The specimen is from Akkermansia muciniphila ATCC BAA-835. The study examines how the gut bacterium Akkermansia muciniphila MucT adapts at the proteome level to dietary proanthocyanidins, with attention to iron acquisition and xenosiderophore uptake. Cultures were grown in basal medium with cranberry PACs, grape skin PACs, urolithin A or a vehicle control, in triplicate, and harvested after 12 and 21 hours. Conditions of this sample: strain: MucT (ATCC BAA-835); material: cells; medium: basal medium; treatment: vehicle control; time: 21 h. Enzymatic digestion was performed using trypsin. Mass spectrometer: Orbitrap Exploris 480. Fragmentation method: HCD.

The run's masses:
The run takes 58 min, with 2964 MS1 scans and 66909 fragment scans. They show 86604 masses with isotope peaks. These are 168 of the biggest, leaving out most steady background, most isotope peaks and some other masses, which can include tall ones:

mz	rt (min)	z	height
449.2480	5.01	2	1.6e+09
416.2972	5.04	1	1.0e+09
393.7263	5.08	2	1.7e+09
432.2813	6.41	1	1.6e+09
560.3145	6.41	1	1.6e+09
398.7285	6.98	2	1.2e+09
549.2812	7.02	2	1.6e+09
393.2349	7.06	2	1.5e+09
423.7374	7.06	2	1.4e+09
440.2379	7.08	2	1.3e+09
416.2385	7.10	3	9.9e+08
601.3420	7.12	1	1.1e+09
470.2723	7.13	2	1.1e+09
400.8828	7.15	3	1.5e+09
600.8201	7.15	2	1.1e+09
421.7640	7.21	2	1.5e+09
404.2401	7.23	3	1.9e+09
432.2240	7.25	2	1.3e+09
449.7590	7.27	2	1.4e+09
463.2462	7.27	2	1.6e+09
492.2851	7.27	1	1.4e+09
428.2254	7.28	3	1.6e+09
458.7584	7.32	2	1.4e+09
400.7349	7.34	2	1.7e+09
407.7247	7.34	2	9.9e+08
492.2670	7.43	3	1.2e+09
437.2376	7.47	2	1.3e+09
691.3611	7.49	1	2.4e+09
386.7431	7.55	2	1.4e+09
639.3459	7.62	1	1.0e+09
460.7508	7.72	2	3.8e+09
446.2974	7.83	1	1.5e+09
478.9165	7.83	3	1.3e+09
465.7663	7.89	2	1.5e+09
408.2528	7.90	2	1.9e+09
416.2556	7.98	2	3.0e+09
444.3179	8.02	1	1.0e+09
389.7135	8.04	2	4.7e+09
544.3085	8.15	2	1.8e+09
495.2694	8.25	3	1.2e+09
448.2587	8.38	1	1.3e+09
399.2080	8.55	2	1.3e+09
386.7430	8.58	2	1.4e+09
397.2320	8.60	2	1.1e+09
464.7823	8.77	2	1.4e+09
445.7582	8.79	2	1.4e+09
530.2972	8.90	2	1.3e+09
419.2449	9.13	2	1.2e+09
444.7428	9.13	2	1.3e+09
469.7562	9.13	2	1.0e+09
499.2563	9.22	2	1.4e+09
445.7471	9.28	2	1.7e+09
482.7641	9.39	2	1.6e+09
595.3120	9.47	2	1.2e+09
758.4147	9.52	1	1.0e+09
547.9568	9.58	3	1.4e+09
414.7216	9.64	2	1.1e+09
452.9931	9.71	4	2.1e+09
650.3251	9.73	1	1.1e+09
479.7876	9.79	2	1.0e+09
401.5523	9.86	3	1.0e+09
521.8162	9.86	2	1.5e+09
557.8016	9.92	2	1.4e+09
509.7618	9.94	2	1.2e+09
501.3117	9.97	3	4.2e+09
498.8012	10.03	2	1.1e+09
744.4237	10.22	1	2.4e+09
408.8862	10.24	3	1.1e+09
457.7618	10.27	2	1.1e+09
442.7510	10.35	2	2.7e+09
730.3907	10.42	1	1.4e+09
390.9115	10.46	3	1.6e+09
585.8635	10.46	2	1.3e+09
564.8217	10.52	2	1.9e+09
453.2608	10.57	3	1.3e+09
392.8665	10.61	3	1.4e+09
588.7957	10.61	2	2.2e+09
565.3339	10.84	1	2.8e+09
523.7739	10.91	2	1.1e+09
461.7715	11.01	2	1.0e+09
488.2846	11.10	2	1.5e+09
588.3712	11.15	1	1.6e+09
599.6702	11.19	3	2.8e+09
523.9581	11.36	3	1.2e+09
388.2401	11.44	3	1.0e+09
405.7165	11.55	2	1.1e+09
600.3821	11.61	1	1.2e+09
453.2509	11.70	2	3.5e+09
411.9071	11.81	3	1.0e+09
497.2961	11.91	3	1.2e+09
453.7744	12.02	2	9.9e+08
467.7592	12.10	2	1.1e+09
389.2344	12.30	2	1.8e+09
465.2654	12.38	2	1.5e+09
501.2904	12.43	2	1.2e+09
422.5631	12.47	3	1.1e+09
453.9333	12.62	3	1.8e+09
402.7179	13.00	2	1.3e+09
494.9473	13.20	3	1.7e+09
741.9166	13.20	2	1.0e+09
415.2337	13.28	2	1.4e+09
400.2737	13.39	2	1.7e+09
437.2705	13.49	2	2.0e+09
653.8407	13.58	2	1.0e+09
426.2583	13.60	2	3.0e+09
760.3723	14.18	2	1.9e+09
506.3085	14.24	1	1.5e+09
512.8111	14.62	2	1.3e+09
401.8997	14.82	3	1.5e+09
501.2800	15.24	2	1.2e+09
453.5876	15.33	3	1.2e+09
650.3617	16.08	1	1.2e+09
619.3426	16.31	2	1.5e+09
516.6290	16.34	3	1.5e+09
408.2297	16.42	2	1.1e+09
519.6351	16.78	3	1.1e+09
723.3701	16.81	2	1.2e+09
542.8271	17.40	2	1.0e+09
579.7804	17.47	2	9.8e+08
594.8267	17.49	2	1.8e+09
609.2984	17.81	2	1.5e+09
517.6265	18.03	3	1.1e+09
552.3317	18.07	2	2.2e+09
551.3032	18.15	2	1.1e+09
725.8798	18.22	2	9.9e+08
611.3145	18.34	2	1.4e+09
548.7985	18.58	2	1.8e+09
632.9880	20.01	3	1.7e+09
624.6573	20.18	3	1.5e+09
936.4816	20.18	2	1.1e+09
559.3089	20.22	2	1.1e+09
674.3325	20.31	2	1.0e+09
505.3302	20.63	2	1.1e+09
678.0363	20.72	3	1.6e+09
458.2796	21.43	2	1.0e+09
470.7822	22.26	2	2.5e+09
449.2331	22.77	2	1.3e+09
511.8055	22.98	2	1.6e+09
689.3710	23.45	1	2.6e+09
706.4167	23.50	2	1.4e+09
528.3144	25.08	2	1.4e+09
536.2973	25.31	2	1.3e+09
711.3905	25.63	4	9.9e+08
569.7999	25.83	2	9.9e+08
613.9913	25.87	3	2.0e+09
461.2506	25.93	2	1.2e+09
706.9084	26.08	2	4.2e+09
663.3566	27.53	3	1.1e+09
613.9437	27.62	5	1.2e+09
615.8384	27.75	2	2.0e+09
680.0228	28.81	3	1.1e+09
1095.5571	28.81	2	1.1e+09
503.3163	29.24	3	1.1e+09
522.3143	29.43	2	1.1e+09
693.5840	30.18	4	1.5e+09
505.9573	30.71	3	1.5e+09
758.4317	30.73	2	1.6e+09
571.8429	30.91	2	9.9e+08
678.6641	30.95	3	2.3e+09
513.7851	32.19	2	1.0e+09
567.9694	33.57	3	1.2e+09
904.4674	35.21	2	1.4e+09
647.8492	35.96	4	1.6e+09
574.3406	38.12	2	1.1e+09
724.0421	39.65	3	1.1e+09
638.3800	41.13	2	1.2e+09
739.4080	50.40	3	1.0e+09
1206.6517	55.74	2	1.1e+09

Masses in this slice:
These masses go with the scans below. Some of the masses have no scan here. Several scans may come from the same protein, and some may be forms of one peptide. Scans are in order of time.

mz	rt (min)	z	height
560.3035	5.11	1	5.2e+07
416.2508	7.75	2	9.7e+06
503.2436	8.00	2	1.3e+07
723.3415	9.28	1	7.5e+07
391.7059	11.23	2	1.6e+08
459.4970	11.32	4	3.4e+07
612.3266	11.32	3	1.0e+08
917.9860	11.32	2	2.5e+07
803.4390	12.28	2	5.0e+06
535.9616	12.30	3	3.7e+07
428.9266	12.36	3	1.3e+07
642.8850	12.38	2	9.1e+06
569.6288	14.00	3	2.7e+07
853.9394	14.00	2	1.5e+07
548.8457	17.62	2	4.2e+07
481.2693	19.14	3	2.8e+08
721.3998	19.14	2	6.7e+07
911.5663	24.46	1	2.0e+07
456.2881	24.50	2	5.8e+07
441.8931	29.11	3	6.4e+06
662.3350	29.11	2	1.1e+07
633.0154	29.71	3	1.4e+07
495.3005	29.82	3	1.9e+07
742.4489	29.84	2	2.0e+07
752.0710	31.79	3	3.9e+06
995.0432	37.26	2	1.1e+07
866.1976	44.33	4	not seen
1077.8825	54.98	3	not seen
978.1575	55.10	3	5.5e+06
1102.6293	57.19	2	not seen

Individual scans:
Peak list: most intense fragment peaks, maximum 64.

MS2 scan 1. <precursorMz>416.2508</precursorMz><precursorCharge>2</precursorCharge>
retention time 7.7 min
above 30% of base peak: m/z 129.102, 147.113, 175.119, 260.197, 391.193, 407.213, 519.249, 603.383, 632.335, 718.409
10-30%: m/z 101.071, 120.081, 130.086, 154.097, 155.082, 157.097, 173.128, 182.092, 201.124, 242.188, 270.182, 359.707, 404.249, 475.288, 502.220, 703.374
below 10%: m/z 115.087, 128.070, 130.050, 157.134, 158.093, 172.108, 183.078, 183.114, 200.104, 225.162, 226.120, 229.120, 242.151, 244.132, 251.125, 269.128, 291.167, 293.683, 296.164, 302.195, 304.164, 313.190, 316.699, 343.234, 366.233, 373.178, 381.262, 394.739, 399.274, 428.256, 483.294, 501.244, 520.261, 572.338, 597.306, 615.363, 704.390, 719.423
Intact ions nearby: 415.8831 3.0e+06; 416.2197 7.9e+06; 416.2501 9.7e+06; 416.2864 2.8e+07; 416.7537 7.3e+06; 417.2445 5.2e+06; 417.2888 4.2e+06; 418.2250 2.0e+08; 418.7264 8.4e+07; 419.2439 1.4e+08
Possible sequences: {"LDKALGSK": "99%"}
Matched peaks: y1-H2O 129.102; y1-NH3 130.086; y1 147.113; a2 201.124; b2 229.120; int. ALG 242.151; y3 291.167; y6-NH3 2+ 293.683; y6 2+ 302.195; y7 2+ 359.707; y4 404.249; y5 475.288; y6 603.383; y7 718.409

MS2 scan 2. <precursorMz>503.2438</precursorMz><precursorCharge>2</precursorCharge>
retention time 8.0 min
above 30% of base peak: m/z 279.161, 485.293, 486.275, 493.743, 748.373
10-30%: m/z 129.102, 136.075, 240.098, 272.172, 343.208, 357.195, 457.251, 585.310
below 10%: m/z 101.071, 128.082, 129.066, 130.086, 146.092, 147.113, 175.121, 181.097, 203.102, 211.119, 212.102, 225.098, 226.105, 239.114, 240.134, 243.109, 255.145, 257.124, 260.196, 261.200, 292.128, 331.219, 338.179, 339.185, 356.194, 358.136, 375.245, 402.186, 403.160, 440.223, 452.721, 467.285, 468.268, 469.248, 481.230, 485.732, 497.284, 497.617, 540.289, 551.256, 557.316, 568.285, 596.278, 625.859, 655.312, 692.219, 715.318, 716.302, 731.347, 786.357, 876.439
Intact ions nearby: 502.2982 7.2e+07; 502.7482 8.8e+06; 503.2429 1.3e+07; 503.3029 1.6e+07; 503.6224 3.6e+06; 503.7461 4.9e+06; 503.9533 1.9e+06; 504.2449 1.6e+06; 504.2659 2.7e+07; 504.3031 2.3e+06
Possible sequences: {"TTMDPERR": "90%"}
Matched peaks: y1 175.121; b2 203.102; y4 2+ 279.161; y2 331.219; y7 2+ 452.721; y4-NH3 540.289; y4 557.316; y5-NH3 655.312; y6-NH3 786.357
Apparently also in the isolation window: QQYQNAPR [z=2] - b2 257.124; y2 272.172; y3 343.208; y4 457.251; y5 585.310; y6 748.373

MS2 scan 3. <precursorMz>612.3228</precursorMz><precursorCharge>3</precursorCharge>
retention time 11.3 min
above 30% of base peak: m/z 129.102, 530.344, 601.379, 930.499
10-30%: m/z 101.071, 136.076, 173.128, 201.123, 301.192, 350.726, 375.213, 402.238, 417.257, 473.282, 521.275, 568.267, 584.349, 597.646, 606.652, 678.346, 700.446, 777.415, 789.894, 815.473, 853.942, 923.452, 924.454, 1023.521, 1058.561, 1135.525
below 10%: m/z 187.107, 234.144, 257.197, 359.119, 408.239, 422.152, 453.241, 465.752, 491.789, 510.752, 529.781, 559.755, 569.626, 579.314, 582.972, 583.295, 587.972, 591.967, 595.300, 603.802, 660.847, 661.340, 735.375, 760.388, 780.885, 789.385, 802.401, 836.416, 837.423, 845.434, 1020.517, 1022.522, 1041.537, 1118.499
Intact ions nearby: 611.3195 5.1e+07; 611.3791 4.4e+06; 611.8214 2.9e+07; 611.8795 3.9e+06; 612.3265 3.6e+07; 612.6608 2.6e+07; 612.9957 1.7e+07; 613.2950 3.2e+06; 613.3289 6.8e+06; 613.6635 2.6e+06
Possible sequences: {"KKEEYVQDDVALNRK": "90%"}
Matched peaks: imm Q 101.071; b2 2+ 129.102; imm Y 136.076; b2 257.197; y5 2+ 301.192; y6 2+ 350.726; int. QDD 359.119; y7 2+ 408.239; y3 417.257; b7 2+ 453.241; y8 2+ 465.752; b8 2+ 510.752; y9-NH3 2+ 521.275; y9 2+ 529.781; y4 530.344; b9-NH3 2+ 559.755; b9 2+ 568.267; y14 3+ 569.626; y10 2+ 579.314; y5-NH3 584.349; y5 601.379; precursor-NH3 3+ 606.652; y11 2+ 660.847; b5 678.346; y6 700.446; b6-NH3 760.388; b6 777.415; y13-H2O 2+ 780.885; y13 2+ 789.894; y7 815.473; b14-NH3 2+ 836.416; y14-NH3 2+ 845.434; y14 2+ 853.942; y8 930.499; y9-NH3 1041.537; y9 1058.561; b9-NH3 1118.499; b9 1135.525

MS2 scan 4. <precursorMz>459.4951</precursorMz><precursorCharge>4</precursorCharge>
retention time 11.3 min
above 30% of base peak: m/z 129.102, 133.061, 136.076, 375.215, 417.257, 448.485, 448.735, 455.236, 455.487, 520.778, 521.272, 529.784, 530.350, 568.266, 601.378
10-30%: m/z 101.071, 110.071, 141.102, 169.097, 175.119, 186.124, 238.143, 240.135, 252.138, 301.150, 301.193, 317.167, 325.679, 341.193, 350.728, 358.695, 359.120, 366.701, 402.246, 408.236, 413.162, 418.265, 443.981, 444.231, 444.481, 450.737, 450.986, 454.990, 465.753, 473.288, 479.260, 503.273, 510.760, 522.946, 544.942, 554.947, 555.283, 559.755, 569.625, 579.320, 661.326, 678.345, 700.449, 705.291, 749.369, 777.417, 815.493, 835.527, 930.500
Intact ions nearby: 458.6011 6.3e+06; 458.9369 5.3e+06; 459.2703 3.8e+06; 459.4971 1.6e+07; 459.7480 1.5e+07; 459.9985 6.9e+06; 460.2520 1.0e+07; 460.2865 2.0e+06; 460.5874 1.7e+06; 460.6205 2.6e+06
Same neutral mass as scan 3, in a different charge state and at about the same time. Recurring here: that scan's y6, y6 2+, y7 2+, y8, y8 2+, y9 2+, y10 2+ and y14 3+.
Possible sequences: {"KKEEYVQDDVALNRK": "90%"}
Matched peaks: imm Q 101.071; b2 2+ 129.102; imm Y 136.076; y5 2+ 301.193; y6 2+ 350.728; int. QDD 359.120; y7 2+ 408.236; y3 417.257; b7-H2O 2+ 444.231; precursor-H2O 4+ 454.990; precursor-NH3 4+ 455.236; precursor-NH3 4+ isotope 455.487; y8 2+ 465.753; b8 2+ 510.760; y9-H2O 2+ 520.778; y9-NH3 2+ 521.272; y9 2+ 529.784; b9-NH3 2+ 559.755; b9 2+ 568.266; y14 3+ 569.625; y10 2+ 579.320; y5 601.378; b5-NH3 661.326; b5 678.345; y6 700.449; b6 777.417; y8 930.500

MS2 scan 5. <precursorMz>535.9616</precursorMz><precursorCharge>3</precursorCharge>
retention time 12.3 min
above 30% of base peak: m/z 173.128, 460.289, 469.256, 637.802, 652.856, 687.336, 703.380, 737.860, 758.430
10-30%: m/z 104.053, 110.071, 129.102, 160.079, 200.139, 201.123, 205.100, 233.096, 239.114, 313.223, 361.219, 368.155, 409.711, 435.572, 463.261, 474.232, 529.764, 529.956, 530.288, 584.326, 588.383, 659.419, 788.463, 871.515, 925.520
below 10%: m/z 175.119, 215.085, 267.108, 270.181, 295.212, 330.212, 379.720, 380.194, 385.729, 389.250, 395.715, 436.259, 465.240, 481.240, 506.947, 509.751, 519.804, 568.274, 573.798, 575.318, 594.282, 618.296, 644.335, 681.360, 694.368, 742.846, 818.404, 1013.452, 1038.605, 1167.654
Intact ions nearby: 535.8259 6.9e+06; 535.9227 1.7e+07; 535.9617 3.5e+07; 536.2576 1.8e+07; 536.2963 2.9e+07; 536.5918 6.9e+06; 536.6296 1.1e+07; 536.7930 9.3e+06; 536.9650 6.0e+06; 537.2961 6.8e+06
Possible sequences: {"SITHELHEAKAITR": "99%"}
Matched peaks: imm H 110.071; a2 173.128; y1 175.119; int. AK 200.139; b2 201.123; int. TH 239.114; int. HE 267.108; int. KAI 313.223; y6 2+ 330.212; int. THE 368.155; int. HEL 380.194; y7-H2O 2+ 385.729; y3 389.250; b7 2+ 409.711; y11 3+ 435.572; y4 460.289; y8 2+ 463.261; y12 3+ 469.256; b8 2+ 474.232; int. ITHE 481.240; y13 3+ 506.947; b9 2+ 509.751; y9 2+ 519.804; precursor-H2O 3+ 529.956; precursor-NH3 3+ 530.288; b5 568.274; b10 2+ 573.798; y10-H2O 2+ 575.318; y10 2+ 584.326; y5 588.383; y11 2+ 652.856; y6 659.419; b6 681.360; y12-H2O 2+ 694.368; y12 2+ 703.380; y7 788.463; y8 925.520; y9 1038.605; y10 1167.654

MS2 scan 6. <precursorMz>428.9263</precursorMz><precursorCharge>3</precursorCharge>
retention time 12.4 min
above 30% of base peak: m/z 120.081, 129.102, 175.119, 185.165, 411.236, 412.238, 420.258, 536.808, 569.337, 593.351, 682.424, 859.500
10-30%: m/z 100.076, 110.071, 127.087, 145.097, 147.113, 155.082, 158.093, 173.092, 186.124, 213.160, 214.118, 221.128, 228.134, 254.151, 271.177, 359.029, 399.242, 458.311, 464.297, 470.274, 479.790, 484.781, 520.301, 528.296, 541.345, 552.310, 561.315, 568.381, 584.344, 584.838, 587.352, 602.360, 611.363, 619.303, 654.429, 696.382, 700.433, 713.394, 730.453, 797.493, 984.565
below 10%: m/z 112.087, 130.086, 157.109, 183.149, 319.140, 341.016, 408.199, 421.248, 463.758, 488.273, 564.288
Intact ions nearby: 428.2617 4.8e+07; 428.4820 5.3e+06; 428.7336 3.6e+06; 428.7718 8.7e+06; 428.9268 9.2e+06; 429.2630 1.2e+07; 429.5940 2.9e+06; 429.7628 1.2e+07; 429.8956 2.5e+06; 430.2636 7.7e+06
Possible sequences: {"VLNVEKARLDK": "99%"}
Matched peaks: imm R-NH3 112.087; y1-H2O 129.102; y1-NH3 130.086; y1 147.113; a2 185.165; b2 213.160; y7-H2O 2+ 421.248; y8 2+ 479.790; y9-NH3 2+ 528.296; y9 2+ 536.808; b10-NH3 2+ 561.315; y5-H2O 584.344; y10-NH3 2+ 584.838; y10 2+ 593.351; y5 602.360; y6 730.453; y7 859.500

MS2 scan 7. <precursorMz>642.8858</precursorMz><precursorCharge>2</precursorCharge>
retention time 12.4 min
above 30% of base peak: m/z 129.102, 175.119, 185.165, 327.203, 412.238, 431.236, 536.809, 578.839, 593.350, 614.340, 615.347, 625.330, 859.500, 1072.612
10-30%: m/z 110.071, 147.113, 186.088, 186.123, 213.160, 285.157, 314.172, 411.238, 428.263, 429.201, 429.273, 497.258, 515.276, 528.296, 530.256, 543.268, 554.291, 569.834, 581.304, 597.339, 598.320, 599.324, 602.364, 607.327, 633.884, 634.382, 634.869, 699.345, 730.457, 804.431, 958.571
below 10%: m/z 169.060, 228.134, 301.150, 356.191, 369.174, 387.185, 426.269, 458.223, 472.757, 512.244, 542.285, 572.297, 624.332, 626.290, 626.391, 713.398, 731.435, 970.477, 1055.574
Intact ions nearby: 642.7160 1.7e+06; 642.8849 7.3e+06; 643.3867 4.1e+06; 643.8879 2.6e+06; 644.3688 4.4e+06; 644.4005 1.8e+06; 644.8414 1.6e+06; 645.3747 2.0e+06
The same neutral mass as scan 6, in a different charge state and at about the same time. Shared peaks include scan 6's b2, y1, y5, y6, y7, y9 2+ and y10 2+.
Possible sequences: {"VLNVEKARLDK": "99%"}
Matched peaks: y1-H2O 129.102; y1 147.113; a2 185.165; b2 213.160; b3 327.203; b4 426.269; y9-NH3 2+ 528.296; y9 2+ 536.809; b10 2+ 569.834; y10 2+ 593.350; y5 602.364; precursor-H2O 2+ 633.884; precursor-H2O 2+ isotope 634.382; y6 730.457; y7 859.500; y8 958.571; y9 1072.612

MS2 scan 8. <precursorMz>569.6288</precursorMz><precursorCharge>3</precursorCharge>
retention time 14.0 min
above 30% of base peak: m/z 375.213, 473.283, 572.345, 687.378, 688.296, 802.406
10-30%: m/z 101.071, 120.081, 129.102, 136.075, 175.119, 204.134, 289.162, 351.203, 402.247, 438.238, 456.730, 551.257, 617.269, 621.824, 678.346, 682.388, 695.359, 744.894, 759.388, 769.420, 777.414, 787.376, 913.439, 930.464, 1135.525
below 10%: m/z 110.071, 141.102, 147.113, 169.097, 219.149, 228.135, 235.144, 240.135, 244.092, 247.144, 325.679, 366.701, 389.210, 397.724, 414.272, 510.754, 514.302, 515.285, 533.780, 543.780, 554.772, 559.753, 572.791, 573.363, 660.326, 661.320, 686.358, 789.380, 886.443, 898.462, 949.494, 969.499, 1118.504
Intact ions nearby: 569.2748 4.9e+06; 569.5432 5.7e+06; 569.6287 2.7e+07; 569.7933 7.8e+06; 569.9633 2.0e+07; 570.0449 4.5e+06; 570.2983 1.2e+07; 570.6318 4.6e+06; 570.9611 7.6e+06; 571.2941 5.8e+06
Relative to scan 3, the neutral mass is about 128.08 Da lighter. The peaks in common include scan 3's b2 2+, b5, b6, b8 2+ and b9. Moved by the same mass, divided by the ion's charge: that scan's b7 2+ to 389.210 (b6 2+ here), y7 to 687.378 (y6 here), y8 to 802.406 (y7 here), y9 to 930.464 (y8 here).
Possible sequences: {"KKEEYVQDDVALNR": "99%"}
Matched peaks: imm Q 101.071; b2 2+ 129.102; imm Y 136.075; y1 175.119; int. VQ 228.135; int. QD 244.092; y2 289.162; b6 2+ 389.210; y3 402.247; y8-H2O 2+ 456.730; y4 473.283; b8 2+ 510.754; b4 515.285; b9-NH3 2+ 559.753; y11 2+ 661.320; b5 678.346; y6 687.378; b6 777.414; y7 802.406; y8-NH3 913.439; y8 930.464; b9-NH3 1118.504; b9 1135.525

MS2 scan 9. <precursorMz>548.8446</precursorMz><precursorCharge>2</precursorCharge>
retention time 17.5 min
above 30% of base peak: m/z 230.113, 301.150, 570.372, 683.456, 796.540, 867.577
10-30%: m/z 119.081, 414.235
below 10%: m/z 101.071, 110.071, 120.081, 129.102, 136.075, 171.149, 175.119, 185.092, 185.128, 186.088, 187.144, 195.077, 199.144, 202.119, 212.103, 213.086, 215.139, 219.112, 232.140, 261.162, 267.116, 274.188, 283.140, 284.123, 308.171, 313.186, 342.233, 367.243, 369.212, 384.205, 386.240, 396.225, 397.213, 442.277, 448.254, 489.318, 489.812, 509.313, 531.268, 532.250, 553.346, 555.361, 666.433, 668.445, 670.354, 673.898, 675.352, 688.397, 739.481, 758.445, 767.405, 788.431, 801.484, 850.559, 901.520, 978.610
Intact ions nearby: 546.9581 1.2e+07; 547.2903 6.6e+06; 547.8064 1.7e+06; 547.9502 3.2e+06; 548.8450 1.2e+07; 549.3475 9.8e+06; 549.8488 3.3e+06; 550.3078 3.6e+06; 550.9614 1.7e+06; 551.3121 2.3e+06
Possible sequences: {"TQAILPLRGK": "90%"}
Matched peaks: imm Q 101.071; y1-H2O 129.102; int. AI 185.128; a2 202.119; b2-H2O 212.103; b2-NH3 213.086; b2 230.113; b3-H2O 283.140; b3-NH3 284.123; b3 301.150; int. QAI 313.186; y6 2+ 342.233; int. PLR 367.243; a4 386.240; b4-H2O 396.225; b4 414.235; y9-NH3 2+ 489.812; b5-H2O 509.313; y5-NH3 553.346; y5 570.372; y6-NH3 666.433; y6 683.456; y7 796.540; y8 867.577; y9-NH3 978.610

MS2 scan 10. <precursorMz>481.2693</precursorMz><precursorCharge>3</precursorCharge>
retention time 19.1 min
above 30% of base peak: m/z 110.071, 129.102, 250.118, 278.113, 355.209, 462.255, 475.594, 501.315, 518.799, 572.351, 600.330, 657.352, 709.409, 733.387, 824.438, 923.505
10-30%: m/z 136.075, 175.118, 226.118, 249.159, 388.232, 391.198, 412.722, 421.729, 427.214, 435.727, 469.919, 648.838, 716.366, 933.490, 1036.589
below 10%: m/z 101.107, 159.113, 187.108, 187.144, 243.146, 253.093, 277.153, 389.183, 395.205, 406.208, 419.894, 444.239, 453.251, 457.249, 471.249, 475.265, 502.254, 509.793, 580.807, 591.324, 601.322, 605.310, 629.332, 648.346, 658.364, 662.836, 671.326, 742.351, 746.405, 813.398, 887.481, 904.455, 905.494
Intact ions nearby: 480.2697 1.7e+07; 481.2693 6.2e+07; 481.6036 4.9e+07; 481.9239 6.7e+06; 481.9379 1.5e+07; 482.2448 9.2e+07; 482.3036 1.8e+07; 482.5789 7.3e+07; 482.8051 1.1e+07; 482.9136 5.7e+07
Possible sequences: {"KNYIVDHALNVR": "99%"}
Matched peaks: a1 101.107; imm H 110.071; imm Y 136.075; y1 175.118; b2-NH3 226.118; b2 243.146; int. YI-CO 249.159; int. NY-CO 250.118; int. DH 253.093; int. YI 277.153; int. NY 278.113; y6 2+ 355.209; y3 388.232; b3-NH3 389.183; int. NYI 391.198; b3 406.208; y7 2+ 412.722; b7-NH3 2+ 427.214; b7 2+ 435.727; y8-H2O 2+ 453.251; y8 2+ 462.255; b8 2+ 471.249; precursor-H2O 3+ 475.265; precursor-NH3 3+ 475.594; y4 501.315; y9-H2O 2+ 509.793; y9 2+ 518.799; y5 572.351; y10-H2O 2+ 591.324; y10 2+ 600.330; y11-H2O 2+ 648.346; y11-NH3 2+ 648.838; y11 2+ 657.352; y6 709.409; b6-NH3 716.366; b6 733.387; y7 824.438; y8-H2O 905.494; y8 923.505; y9 1036.589

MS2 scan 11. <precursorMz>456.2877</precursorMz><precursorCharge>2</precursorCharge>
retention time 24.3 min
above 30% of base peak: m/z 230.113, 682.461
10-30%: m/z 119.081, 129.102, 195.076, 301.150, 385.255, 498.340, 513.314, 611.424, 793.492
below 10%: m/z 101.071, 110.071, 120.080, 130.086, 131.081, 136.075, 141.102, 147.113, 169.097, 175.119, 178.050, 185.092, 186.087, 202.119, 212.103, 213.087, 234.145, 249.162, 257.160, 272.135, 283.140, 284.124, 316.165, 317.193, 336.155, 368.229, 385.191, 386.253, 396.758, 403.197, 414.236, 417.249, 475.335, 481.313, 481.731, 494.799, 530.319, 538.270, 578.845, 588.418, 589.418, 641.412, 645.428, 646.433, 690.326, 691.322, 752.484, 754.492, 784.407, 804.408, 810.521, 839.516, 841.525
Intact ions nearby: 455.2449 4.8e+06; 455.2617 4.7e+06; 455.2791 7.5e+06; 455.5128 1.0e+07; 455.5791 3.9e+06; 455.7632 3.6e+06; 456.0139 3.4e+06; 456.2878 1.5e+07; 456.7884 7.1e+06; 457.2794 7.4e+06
Against scan 9, this peptide measures about 185.11 Da lighter. Shared peaks include that scan's b2, b3 and b4. Shifted by that mass: that scan's y5 to 385.255 (y3 here), y6 to 498.340 (y4 here), y7 to 611.424 (y5 here), y8 to 682.461 (y6 here).
Possible sequences: {"TQAILPLR": "99%"}
Matched peaks: imm Q 101.071; y1 175.119; a2 202.119; b2-H2O 212.103; b2-NH3 213.087; b2 230.113; b3-H2O 283.140; b3-NH3 284.124; b3 301.150; y3-NH3 368.229; y3 385.255; b4 414.236; y4-NH3 481.313; y4 498.340; y5 611.424; y6 682.461; y7-NH3 793.492; y7 810.521

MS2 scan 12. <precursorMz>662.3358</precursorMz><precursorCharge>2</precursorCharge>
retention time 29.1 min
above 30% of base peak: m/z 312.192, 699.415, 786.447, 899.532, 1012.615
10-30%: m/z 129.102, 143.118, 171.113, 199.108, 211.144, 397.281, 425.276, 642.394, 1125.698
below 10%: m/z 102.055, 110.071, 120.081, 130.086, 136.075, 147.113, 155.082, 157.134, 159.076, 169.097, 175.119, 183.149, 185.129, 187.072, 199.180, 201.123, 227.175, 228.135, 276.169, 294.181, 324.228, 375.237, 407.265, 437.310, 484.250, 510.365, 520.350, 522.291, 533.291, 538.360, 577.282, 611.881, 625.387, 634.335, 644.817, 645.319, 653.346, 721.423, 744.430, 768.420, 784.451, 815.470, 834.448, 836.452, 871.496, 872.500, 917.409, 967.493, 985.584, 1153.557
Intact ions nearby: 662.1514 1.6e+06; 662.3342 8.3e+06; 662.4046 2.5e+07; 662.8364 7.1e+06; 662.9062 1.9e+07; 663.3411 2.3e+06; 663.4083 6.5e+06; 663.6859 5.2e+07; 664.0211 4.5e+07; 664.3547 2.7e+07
Possible sequences: {"GLGEMDAKDLFK": "99%"}
Matched peaks: imm E 102.055; imm F 120.081; y1-H2O 129.102; y1-NH3 130.086; a2 143.118; y1 147.113; b2 171.113; b3 228.135; y2 294.181; y3 407.265; y8 2+ 484.250; y4 522.291; y10 2+ 577.282; y6 721.423; y7 836.452; b9 917.409; y8 967.493; y10 1153.557
Apparently also in the isolation window: TPLIISGPAVVTR [z=2] - y1 175.119; b2 199.108; y2 276.169; b3 312.192; y3 375.237; b4 425.276; b5 538.360; y6 642.394; y7 699.415; y8 786.447; y9 899.532; y10 1012.615; y11 1125.698

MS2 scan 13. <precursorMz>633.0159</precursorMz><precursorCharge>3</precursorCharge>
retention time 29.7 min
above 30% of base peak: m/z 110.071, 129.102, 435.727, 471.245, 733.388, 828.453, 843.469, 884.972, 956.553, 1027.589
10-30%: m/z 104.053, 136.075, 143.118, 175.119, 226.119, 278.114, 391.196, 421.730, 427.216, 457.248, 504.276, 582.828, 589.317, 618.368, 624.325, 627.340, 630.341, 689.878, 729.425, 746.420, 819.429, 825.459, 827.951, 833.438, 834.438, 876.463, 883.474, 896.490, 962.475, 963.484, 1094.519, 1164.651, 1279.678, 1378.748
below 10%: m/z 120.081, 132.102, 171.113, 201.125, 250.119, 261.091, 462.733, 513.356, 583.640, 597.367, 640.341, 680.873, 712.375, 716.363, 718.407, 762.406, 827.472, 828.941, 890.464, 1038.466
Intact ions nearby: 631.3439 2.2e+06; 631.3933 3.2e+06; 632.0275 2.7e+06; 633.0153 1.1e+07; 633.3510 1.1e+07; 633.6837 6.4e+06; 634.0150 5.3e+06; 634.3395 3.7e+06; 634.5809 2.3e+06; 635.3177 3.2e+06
Compared with scan 10, this peptide measures about 455.24 Da heavier. The peaks in common include that scan's b6, b7 2+ and b8 2+. Shifted by that mass, divided by the ion's charge: scan 10's y3 to 843.469 (y7 here), y4 to 956.553 (y8 here), y5 to 1027.589 (y9 here), y6 to 1164.651 (y10 here), y6 2+ to 582.828 (y10 2+ here).
Possible sequences: {"KNYIVDHALNVRNLDI": "99%"}
Matched peaks: imm H 110.071; y1 132.102; imm Y 136.075; b2-NH3 226.119; int. NY-CO 250.119; int. NY 278.114; int. NYI 391.196; b7-NH3 2+ 427.216; b7 2+ 435.727; b8-NH3 2+ 462.733; b8 2+ 471.245; y10 2+ 582.828; b5 618.368; precursor-NH3 3+ 627.340; y11 2+ 640.341; y12-H2O 2+ 680.873; y12 2+ 689.878; b6-NH3 716.363; y6 729.425; b6 733.388; y13 2+ 746.420; y14-NH3 2+ 819.429; y7-H2O 825.459; y14 2+ 827.951; y14 2+ isotope 828.453; y7 843.469; y15-NH3 2+ 876.463; b15 2+ 883.474; y15 2+ 884.972; y8 956.553; y9 1027.589; y10 1164.651; y11 1279.678; y12 1378.748
Apparently also in the isolation window: GLMEDTISLER [z=2] - b2 171.113; y1 175.119; y4 504.276; y6 718.407; y7 833.438; y8 962.475

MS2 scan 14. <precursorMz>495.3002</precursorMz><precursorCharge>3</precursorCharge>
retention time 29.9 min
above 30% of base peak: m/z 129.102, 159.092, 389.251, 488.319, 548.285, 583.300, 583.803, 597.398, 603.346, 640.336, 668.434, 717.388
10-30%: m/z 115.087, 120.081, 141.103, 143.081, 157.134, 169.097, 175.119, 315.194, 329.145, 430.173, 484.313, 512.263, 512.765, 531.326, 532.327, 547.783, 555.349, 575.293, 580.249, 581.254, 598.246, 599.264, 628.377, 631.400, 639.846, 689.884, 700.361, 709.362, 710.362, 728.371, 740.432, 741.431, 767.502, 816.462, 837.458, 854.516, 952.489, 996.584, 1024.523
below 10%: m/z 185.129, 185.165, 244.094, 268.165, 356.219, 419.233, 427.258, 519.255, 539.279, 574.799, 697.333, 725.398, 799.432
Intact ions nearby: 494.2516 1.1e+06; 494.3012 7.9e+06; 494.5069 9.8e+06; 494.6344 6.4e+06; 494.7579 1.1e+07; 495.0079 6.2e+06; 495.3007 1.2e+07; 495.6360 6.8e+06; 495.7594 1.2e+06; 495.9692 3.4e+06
Possible sequences: {"KLIELAVNDVTLR": "99%"}
Matched peaks: y1 175.119; int. VND 329.145; int. LIE 356.219; y3 389.251; int. IELA 427.258; b4 484.313; y4 488.319; b5 597.398; y5 603.346; b6 668.434; y6-NH3 700.361; y6 717.388; b7 767.502; y7-NH3 799.432; y7 816.462
Apparently also in the isolation window: QDWPAVIAAADKYRENK [z=4] - b2 244.094; b3 430.173; b6 697.333; y5 709.362; y6 837.458; b9 952.489

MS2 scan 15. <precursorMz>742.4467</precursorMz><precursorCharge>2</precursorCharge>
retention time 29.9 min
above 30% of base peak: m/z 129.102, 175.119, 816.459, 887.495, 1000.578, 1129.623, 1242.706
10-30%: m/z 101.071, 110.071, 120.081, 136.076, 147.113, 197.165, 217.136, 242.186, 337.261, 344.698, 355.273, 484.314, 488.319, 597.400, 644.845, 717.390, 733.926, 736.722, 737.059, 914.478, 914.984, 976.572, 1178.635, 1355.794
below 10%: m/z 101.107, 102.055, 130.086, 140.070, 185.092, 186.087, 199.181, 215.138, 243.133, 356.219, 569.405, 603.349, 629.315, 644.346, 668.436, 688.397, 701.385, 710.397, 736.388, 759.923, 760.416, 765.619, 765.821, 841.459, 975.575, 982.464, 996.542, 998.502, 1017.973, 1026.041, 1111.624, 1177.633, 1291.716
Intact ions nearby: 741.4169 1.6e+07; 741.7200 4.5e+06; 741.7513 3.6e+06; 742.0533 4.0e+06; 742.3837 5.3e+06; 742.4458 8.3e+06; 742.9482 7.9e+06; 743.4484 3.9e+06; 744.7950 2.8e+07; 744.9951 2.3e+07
The same neutral mass as scan 14, at another charge and at about the same time. Shared peaks include scan 14's b4, b5, b6, y1, y4, y5, y6 and y7.
Possible sequences: {"KLIELAVNDVTLR": "99%"}
Matched peaks: a1 101.107; imm E 102.055; y1 175.119; int. TL 215.138; b2 242.186; int. IE 243.133; b3-H2O 337.261; b3 355.273; int. LIE 356.219; b4 484.314; y4 488.319; a5 569.405; b5 597.400; y5 603.349; b6 668.436; y6 717.390; precursor-NH3 2+ 733.926; y7 816.459; y8 887.495; y9 1000.578; y10 1129.623; y11 1242.706; y12 1355.794

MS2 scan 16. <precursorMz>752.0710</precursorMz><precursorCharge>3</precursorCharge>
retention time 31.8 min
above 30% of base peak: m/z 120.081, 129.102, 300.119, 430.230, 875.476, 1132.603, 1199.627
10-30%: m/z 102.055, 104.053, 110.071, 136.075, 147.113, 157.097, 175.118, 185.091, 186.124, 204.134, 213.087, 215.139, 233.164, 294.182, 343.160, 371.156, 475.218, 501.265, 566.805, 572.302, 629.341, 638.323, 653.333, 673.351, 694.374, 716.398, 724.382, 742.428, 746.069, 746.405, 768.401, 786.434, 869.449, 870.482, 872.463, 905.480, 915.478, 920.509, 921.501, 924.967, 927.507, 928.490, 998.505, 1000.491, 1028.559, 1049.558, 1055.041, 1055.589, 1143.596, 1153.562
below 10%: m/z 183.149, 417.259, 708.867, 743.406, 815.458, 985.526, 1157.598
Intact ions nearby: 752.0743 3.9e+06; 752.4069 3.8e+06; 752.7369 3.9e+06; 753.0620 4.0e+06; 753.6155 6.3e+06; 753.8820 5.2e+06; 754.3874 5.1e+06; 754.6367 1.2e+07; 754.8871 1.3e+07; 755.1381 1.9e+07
Against scan 12, the neutral mass is about 930.53 Da heavier. Recurring here: scan 12's y1, y2 and y10.
Possible sequences: {"GVEITRFKGLGEMDAKDLFK": "90%"}
Matched peaks: imm E 102.055; imm M 104.053; imm F 120.081; a2 129.102; y1 147.113; b2 157.097; y3 2+ 204.134; y2 294.182; y12-H2O 2+ 653.333; precursor-H2O 3+ 746.069; precursor-NH3 3+ 746.405; y15-NH3 2+ 869.449; b17-H2O 2+ 915.478; y16 2+ 928.490; y18 2+ 1049.558; y10 1153.562
Apparently also in the isolation window: RFLPDLQGKPSEAVVEELAR [z=3] - y1 175.118; b3 417.259; b5 629.341; y6 716.398; b6 742.428; y7 815.458; b7 870.482; b8 927.507; y11 1199.627

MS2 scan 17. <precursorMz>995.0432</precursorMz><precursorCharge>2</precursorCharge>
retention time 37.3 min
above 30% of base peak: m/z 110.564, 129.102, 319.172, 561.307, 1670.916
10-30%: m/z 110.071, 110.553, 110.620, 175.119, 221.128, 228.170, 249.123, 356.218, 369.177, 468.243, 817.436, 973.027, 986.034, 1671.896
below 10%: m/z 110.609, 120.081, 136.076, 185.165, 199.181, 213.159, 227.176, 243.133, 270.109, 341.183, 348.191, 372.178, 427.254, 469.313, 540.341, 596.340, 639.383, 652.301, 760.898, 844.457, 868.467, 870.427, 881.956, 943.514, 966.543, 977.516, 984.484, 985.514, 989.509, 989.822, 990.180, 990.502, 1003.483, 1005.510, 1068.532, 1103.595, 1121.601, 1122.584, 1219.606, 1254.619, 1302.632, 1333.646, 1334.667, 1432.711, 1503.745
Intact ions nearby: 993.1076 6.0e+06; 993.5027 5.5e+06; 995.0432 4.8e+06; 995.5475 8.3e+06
Possible sequences: {"LIELAVNDVTLRFADGSR": "90%"}
Matched peaks: imm F 120.081; y1 175.119; a2 199.181; b2 227.176; int. IE 243.133; y3 319.172; b3 356.218; int. IELA 427.254; b5 540.341; y10 2+ 561.307; y6 652.301; y14 2+ 760.898; y15 2+ 817.436; b8 868.467; y16 2+ 881.956; precursor-H2O 2+ 986.034; y9-NH3 1005.510; y10-H2O 1103.595; y10 1121.601; y11-NH3 1219.606; y12-NH3 1333.646; y13-NH3 1432.711; y14-NH3 1503.745; b15 1670.916

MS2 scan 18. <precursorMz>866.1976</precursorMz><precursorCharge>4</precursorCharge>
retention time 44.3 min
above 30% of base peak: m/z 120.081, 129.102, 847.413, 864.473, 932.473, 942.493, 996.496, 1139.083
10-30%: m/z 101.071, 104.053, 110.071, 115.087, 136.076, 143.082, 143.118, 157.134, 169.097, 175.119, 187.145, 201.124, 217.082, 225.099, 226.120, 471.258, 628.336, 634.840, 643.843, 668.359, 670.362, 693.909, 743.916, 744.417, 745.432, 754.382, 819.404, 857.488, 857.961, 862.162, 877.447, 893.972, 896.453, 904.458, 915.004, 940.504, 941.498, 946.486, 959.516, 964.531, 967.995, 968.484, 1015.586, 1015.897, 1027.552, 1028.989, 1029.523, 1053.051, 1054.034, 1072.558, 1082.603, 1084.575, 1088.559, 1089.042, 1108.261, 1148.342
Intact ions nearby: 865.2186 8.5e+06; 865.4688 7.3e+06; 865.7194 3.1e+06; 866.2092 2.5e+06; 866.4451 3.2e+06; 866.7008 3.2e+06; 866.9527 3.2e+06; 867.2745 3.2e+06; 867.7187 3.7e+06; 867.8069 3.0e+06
Possible sequences: {"ALGSKEIQNMITAIGAGIGEGDDEASFKLDRVR": "90%"}
Matched peaks: imm Q 101.071; imm M 104.053; imm F 120.081; a2 157.134; y1 175.119; b9 2+ 471.258; b12-H2O 2+ 634.840; b12 2+ 643.843; y11 2+ 668.359; b13-H2O 2+ 670.362; y13 2+ 754.382; y15 2+ 847.413; y17 2+ 932.473; b9 941.498; y18 2+ 967.995; y19 2+ 996.496; y20 2+ 1053.051; b10 1072.558; y21 2+ 1088.559; y22 2+ 1139.083

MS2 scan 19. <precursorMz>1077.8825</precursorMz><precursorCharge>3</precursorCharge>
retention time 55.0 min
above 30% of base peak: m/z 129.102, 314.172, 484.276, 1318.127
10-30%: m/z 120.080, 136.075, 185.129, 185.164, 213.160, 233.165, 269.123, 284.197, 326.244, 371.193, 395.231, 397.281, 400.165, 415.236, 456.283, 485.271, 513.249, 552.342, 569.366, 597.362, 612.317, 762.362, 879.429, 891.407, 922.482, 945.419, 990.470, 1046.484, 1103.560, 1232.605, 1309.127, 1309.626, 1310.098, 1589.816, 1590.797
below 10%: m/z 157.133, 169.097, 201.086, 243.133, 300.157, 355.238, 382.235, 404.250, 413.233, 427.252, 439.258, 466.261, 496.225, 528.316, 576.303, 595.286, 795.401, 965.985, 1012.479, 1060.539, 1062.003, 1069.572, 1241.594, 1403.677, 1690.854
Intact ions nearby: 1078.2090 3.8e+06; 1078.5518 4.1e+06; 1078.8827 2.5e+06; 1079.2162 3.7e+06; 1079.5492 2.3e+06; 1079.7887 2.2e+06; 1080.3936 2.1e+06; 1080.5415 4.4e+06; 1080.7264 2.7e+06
Possible sequences: {"LAELGIPGNMIVSMDTPLFELVEGEGDKEK": "99%"}
Matched peaks: imm F 120.080; y1-H2O 129.102; a2 157.133; b2 185.129; int. IV-CO 185.164; int. AE 201.086; int. IV 213.160; int. EL 243.133; int. PGN 269.123; int. LGI 284.197; int. ELG 300.157; b3 314.172; int. AELG 371.193; int. PGNM 400.165; y3 404.250; b4 427.252; a5 456.283; b5-H2O 466.261; b5 484.276; int. PGNMI 513.249; a6 569.366; y5 576.303; b6 597.362; int. PGNMIV 612.317; y7 762.362; y14 2+ 795.401; y8 891.407; y9 990.470; y18 2+ 1012.479; y19 2+ 1062.003; y10 1103.560; y11 1232.605; y24-H2O 2+ 1309.127; y24-NH3 2+ 1309.626; y24 2+ 1318.127; y14 1589.816; y15 1690.854

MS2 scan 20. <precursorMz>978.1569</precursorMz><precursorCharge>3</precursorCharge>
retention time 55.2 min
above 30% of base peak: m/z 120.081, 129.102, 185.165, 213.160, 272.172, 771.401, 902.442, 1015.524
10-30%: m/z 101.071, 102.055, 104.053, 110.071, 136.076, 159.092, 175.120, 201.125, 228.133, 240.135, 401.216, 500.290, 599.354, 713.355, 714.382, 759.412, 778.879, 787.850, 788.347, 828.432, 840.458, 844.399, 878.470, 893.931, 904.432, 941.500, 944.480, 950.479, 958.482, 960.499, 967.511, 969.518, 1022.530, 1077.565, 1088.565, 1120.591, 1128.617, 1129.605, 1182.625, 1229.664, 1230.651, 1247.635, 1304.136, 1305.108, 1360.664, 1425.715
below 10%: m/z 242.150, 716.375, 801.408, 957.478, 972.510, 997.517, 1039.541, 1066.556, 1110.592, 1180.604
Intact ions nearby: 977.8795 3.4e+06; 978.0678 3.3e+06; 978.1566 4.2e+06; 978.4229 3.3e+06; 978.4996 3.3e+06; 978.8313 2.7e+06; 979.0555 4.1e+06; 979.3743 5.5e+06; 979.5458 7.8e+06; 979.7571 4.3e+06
Possible sequences: {"VILNDDNAVRADEMFTILMGDVVEPR": "99%"}
Matched peaks: imm E 102.055; imm M 104.053; imm F 120.081; y1 175.120; a2 185.165; b2 213.160; y2 272.172; y3 401.216; y4 500.290; y5 599.354; b13 2+ 713.355; y6 714.382; y7 771.401; b14 2+ 778.879; b16-H2O 2+ 893.931; y8 902.442; b17-H2O 2+ 950.479; y9-H2O 997.517; y9 1015.524; y18 2+ 1039.541; y19-NH3 2+ 1066.556; b10 1110.592; y10 1128.617; y11 1229.664; y23 2+ 1304.136; y24 2+ 1360.664; b13 1425.715

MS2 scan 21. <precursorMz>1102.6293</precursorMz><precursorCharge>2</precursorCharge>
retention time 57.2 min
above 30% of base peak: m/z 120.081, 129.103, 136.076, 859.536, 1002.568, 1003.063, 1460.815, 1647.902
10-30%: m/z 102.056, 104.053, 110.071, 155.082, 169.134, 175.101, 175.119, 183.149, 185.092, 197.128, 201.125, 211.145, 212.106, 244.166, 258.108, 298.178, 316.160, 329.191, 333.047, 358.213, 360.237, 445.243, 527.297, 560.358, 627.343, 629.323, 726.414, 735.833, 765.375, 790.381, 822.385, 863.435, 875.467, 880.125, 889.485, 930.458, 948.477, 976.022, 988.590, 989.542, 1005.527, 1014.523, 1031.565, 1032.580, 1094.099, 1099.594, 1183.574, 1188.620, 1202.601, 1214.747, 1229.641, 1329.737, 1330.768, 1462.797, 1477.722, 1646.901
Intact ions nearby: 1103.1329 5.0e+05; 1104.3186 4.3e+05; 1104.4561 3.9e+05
Possible sequences: {"VTPLFSVMDILESVISIGKR": "90%"}
Matched peaks: imm E 102.056; imm M 104.053; imm F 120.081; y1 175.119; b2 201.125; b3 298.178; int. PLF 358.213; y3 360.237; int. PLFS 445.243; y5 560.358; b6-H2O 627.343; b7-H2O 726.414; y8 859.536; b8 875.467; y9 988.590; y18 2+ 1002.568; y18 2+ isotope 1003.063; precursor-NH3 2+ 1094.099; y11 1214.747; y13 1460.815; y15 1646.901; y15 isotope 1647.902

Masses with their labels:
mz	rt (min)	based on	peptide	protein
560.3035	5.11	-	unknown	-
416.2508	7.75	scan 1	LDKALGSK	gyrB
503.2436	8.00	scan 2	TTMDPERR	gyrB
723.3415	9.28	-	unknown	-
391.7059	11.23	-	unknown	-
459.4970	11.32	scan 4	KKEEYVQDDVALNRK	gyrB
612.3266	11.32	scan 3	KKEEYVQDDVALNRK	gyrB
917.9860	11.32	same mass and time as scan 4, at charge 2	KKEEYVQDDVALNRK	gyrB
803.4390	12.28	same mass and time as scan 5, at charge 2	SITHELHEAKAITR	gyrB
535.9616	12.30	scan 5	SITHELHEAKAITR	gyrB
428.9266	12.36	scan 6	VLNVEKARLDK	gyrB
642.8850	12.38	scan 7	VLNVEKARLDK	gyrB
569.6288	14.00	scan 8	KKEEYVQDDVALNR	gyrB
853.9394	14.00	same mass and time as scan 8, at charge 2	KKEEYVQDDVALNR	gyrB
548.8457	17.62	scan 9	TQAILPLRGK	gyrB
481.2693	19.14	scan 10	KNYIVDHALNVR	gyrB
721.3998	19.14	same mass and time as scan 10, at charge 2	KNYIVDHALNVR	gyrB
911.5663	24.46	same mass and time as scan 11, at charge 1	TQAILPLR	gyrB
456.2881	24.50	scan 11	TQAILPLR	gyrB
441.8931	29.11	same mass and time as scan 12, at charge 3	GLGEMDAKDLFK	gyrB
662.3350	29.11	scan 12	GLGEMDAKDLFK	gyrB
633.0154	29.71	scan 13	KNYIVDHALNVRNLDI	gyrB
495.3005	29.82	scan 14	KLIELAVNDVTLR	gyrB
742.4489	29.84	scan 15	KLIELAVNDVTLR	gyrB
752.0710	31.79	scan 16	GVEITRFKGLGEMDAKDLFK	gyrB
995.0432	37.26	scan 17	LIELAVNDVTLRFADGSR	gyrB
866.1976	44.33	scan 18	ALGSKEIQNMITAIGAGIGEGDDEASFKLDRVR	gyrB
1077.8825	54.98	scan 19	LAELGIPGNMIVSMDTPLFELVEGEGDKEK	gyrB
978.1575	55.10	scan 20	VILNDDNAVRADEMFTILMGDVVEPR	gyrB
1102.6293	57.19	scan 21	VTPLFSVMDILESVISIGKR	gyrB

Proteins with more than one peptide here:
- Scans 1, 2, 3, 4, 5, 6, 7, 8, 9, 10, 11, 12, 13, 14, 15, 16, 17, 18, 19, 20 and 21: 18 peptides of DNA gyrase subunit B (gyrB, B2URM5). These scans cover residues 470-523, 575-607, 711-724, 729-806 and 811-852 of its 852 residues.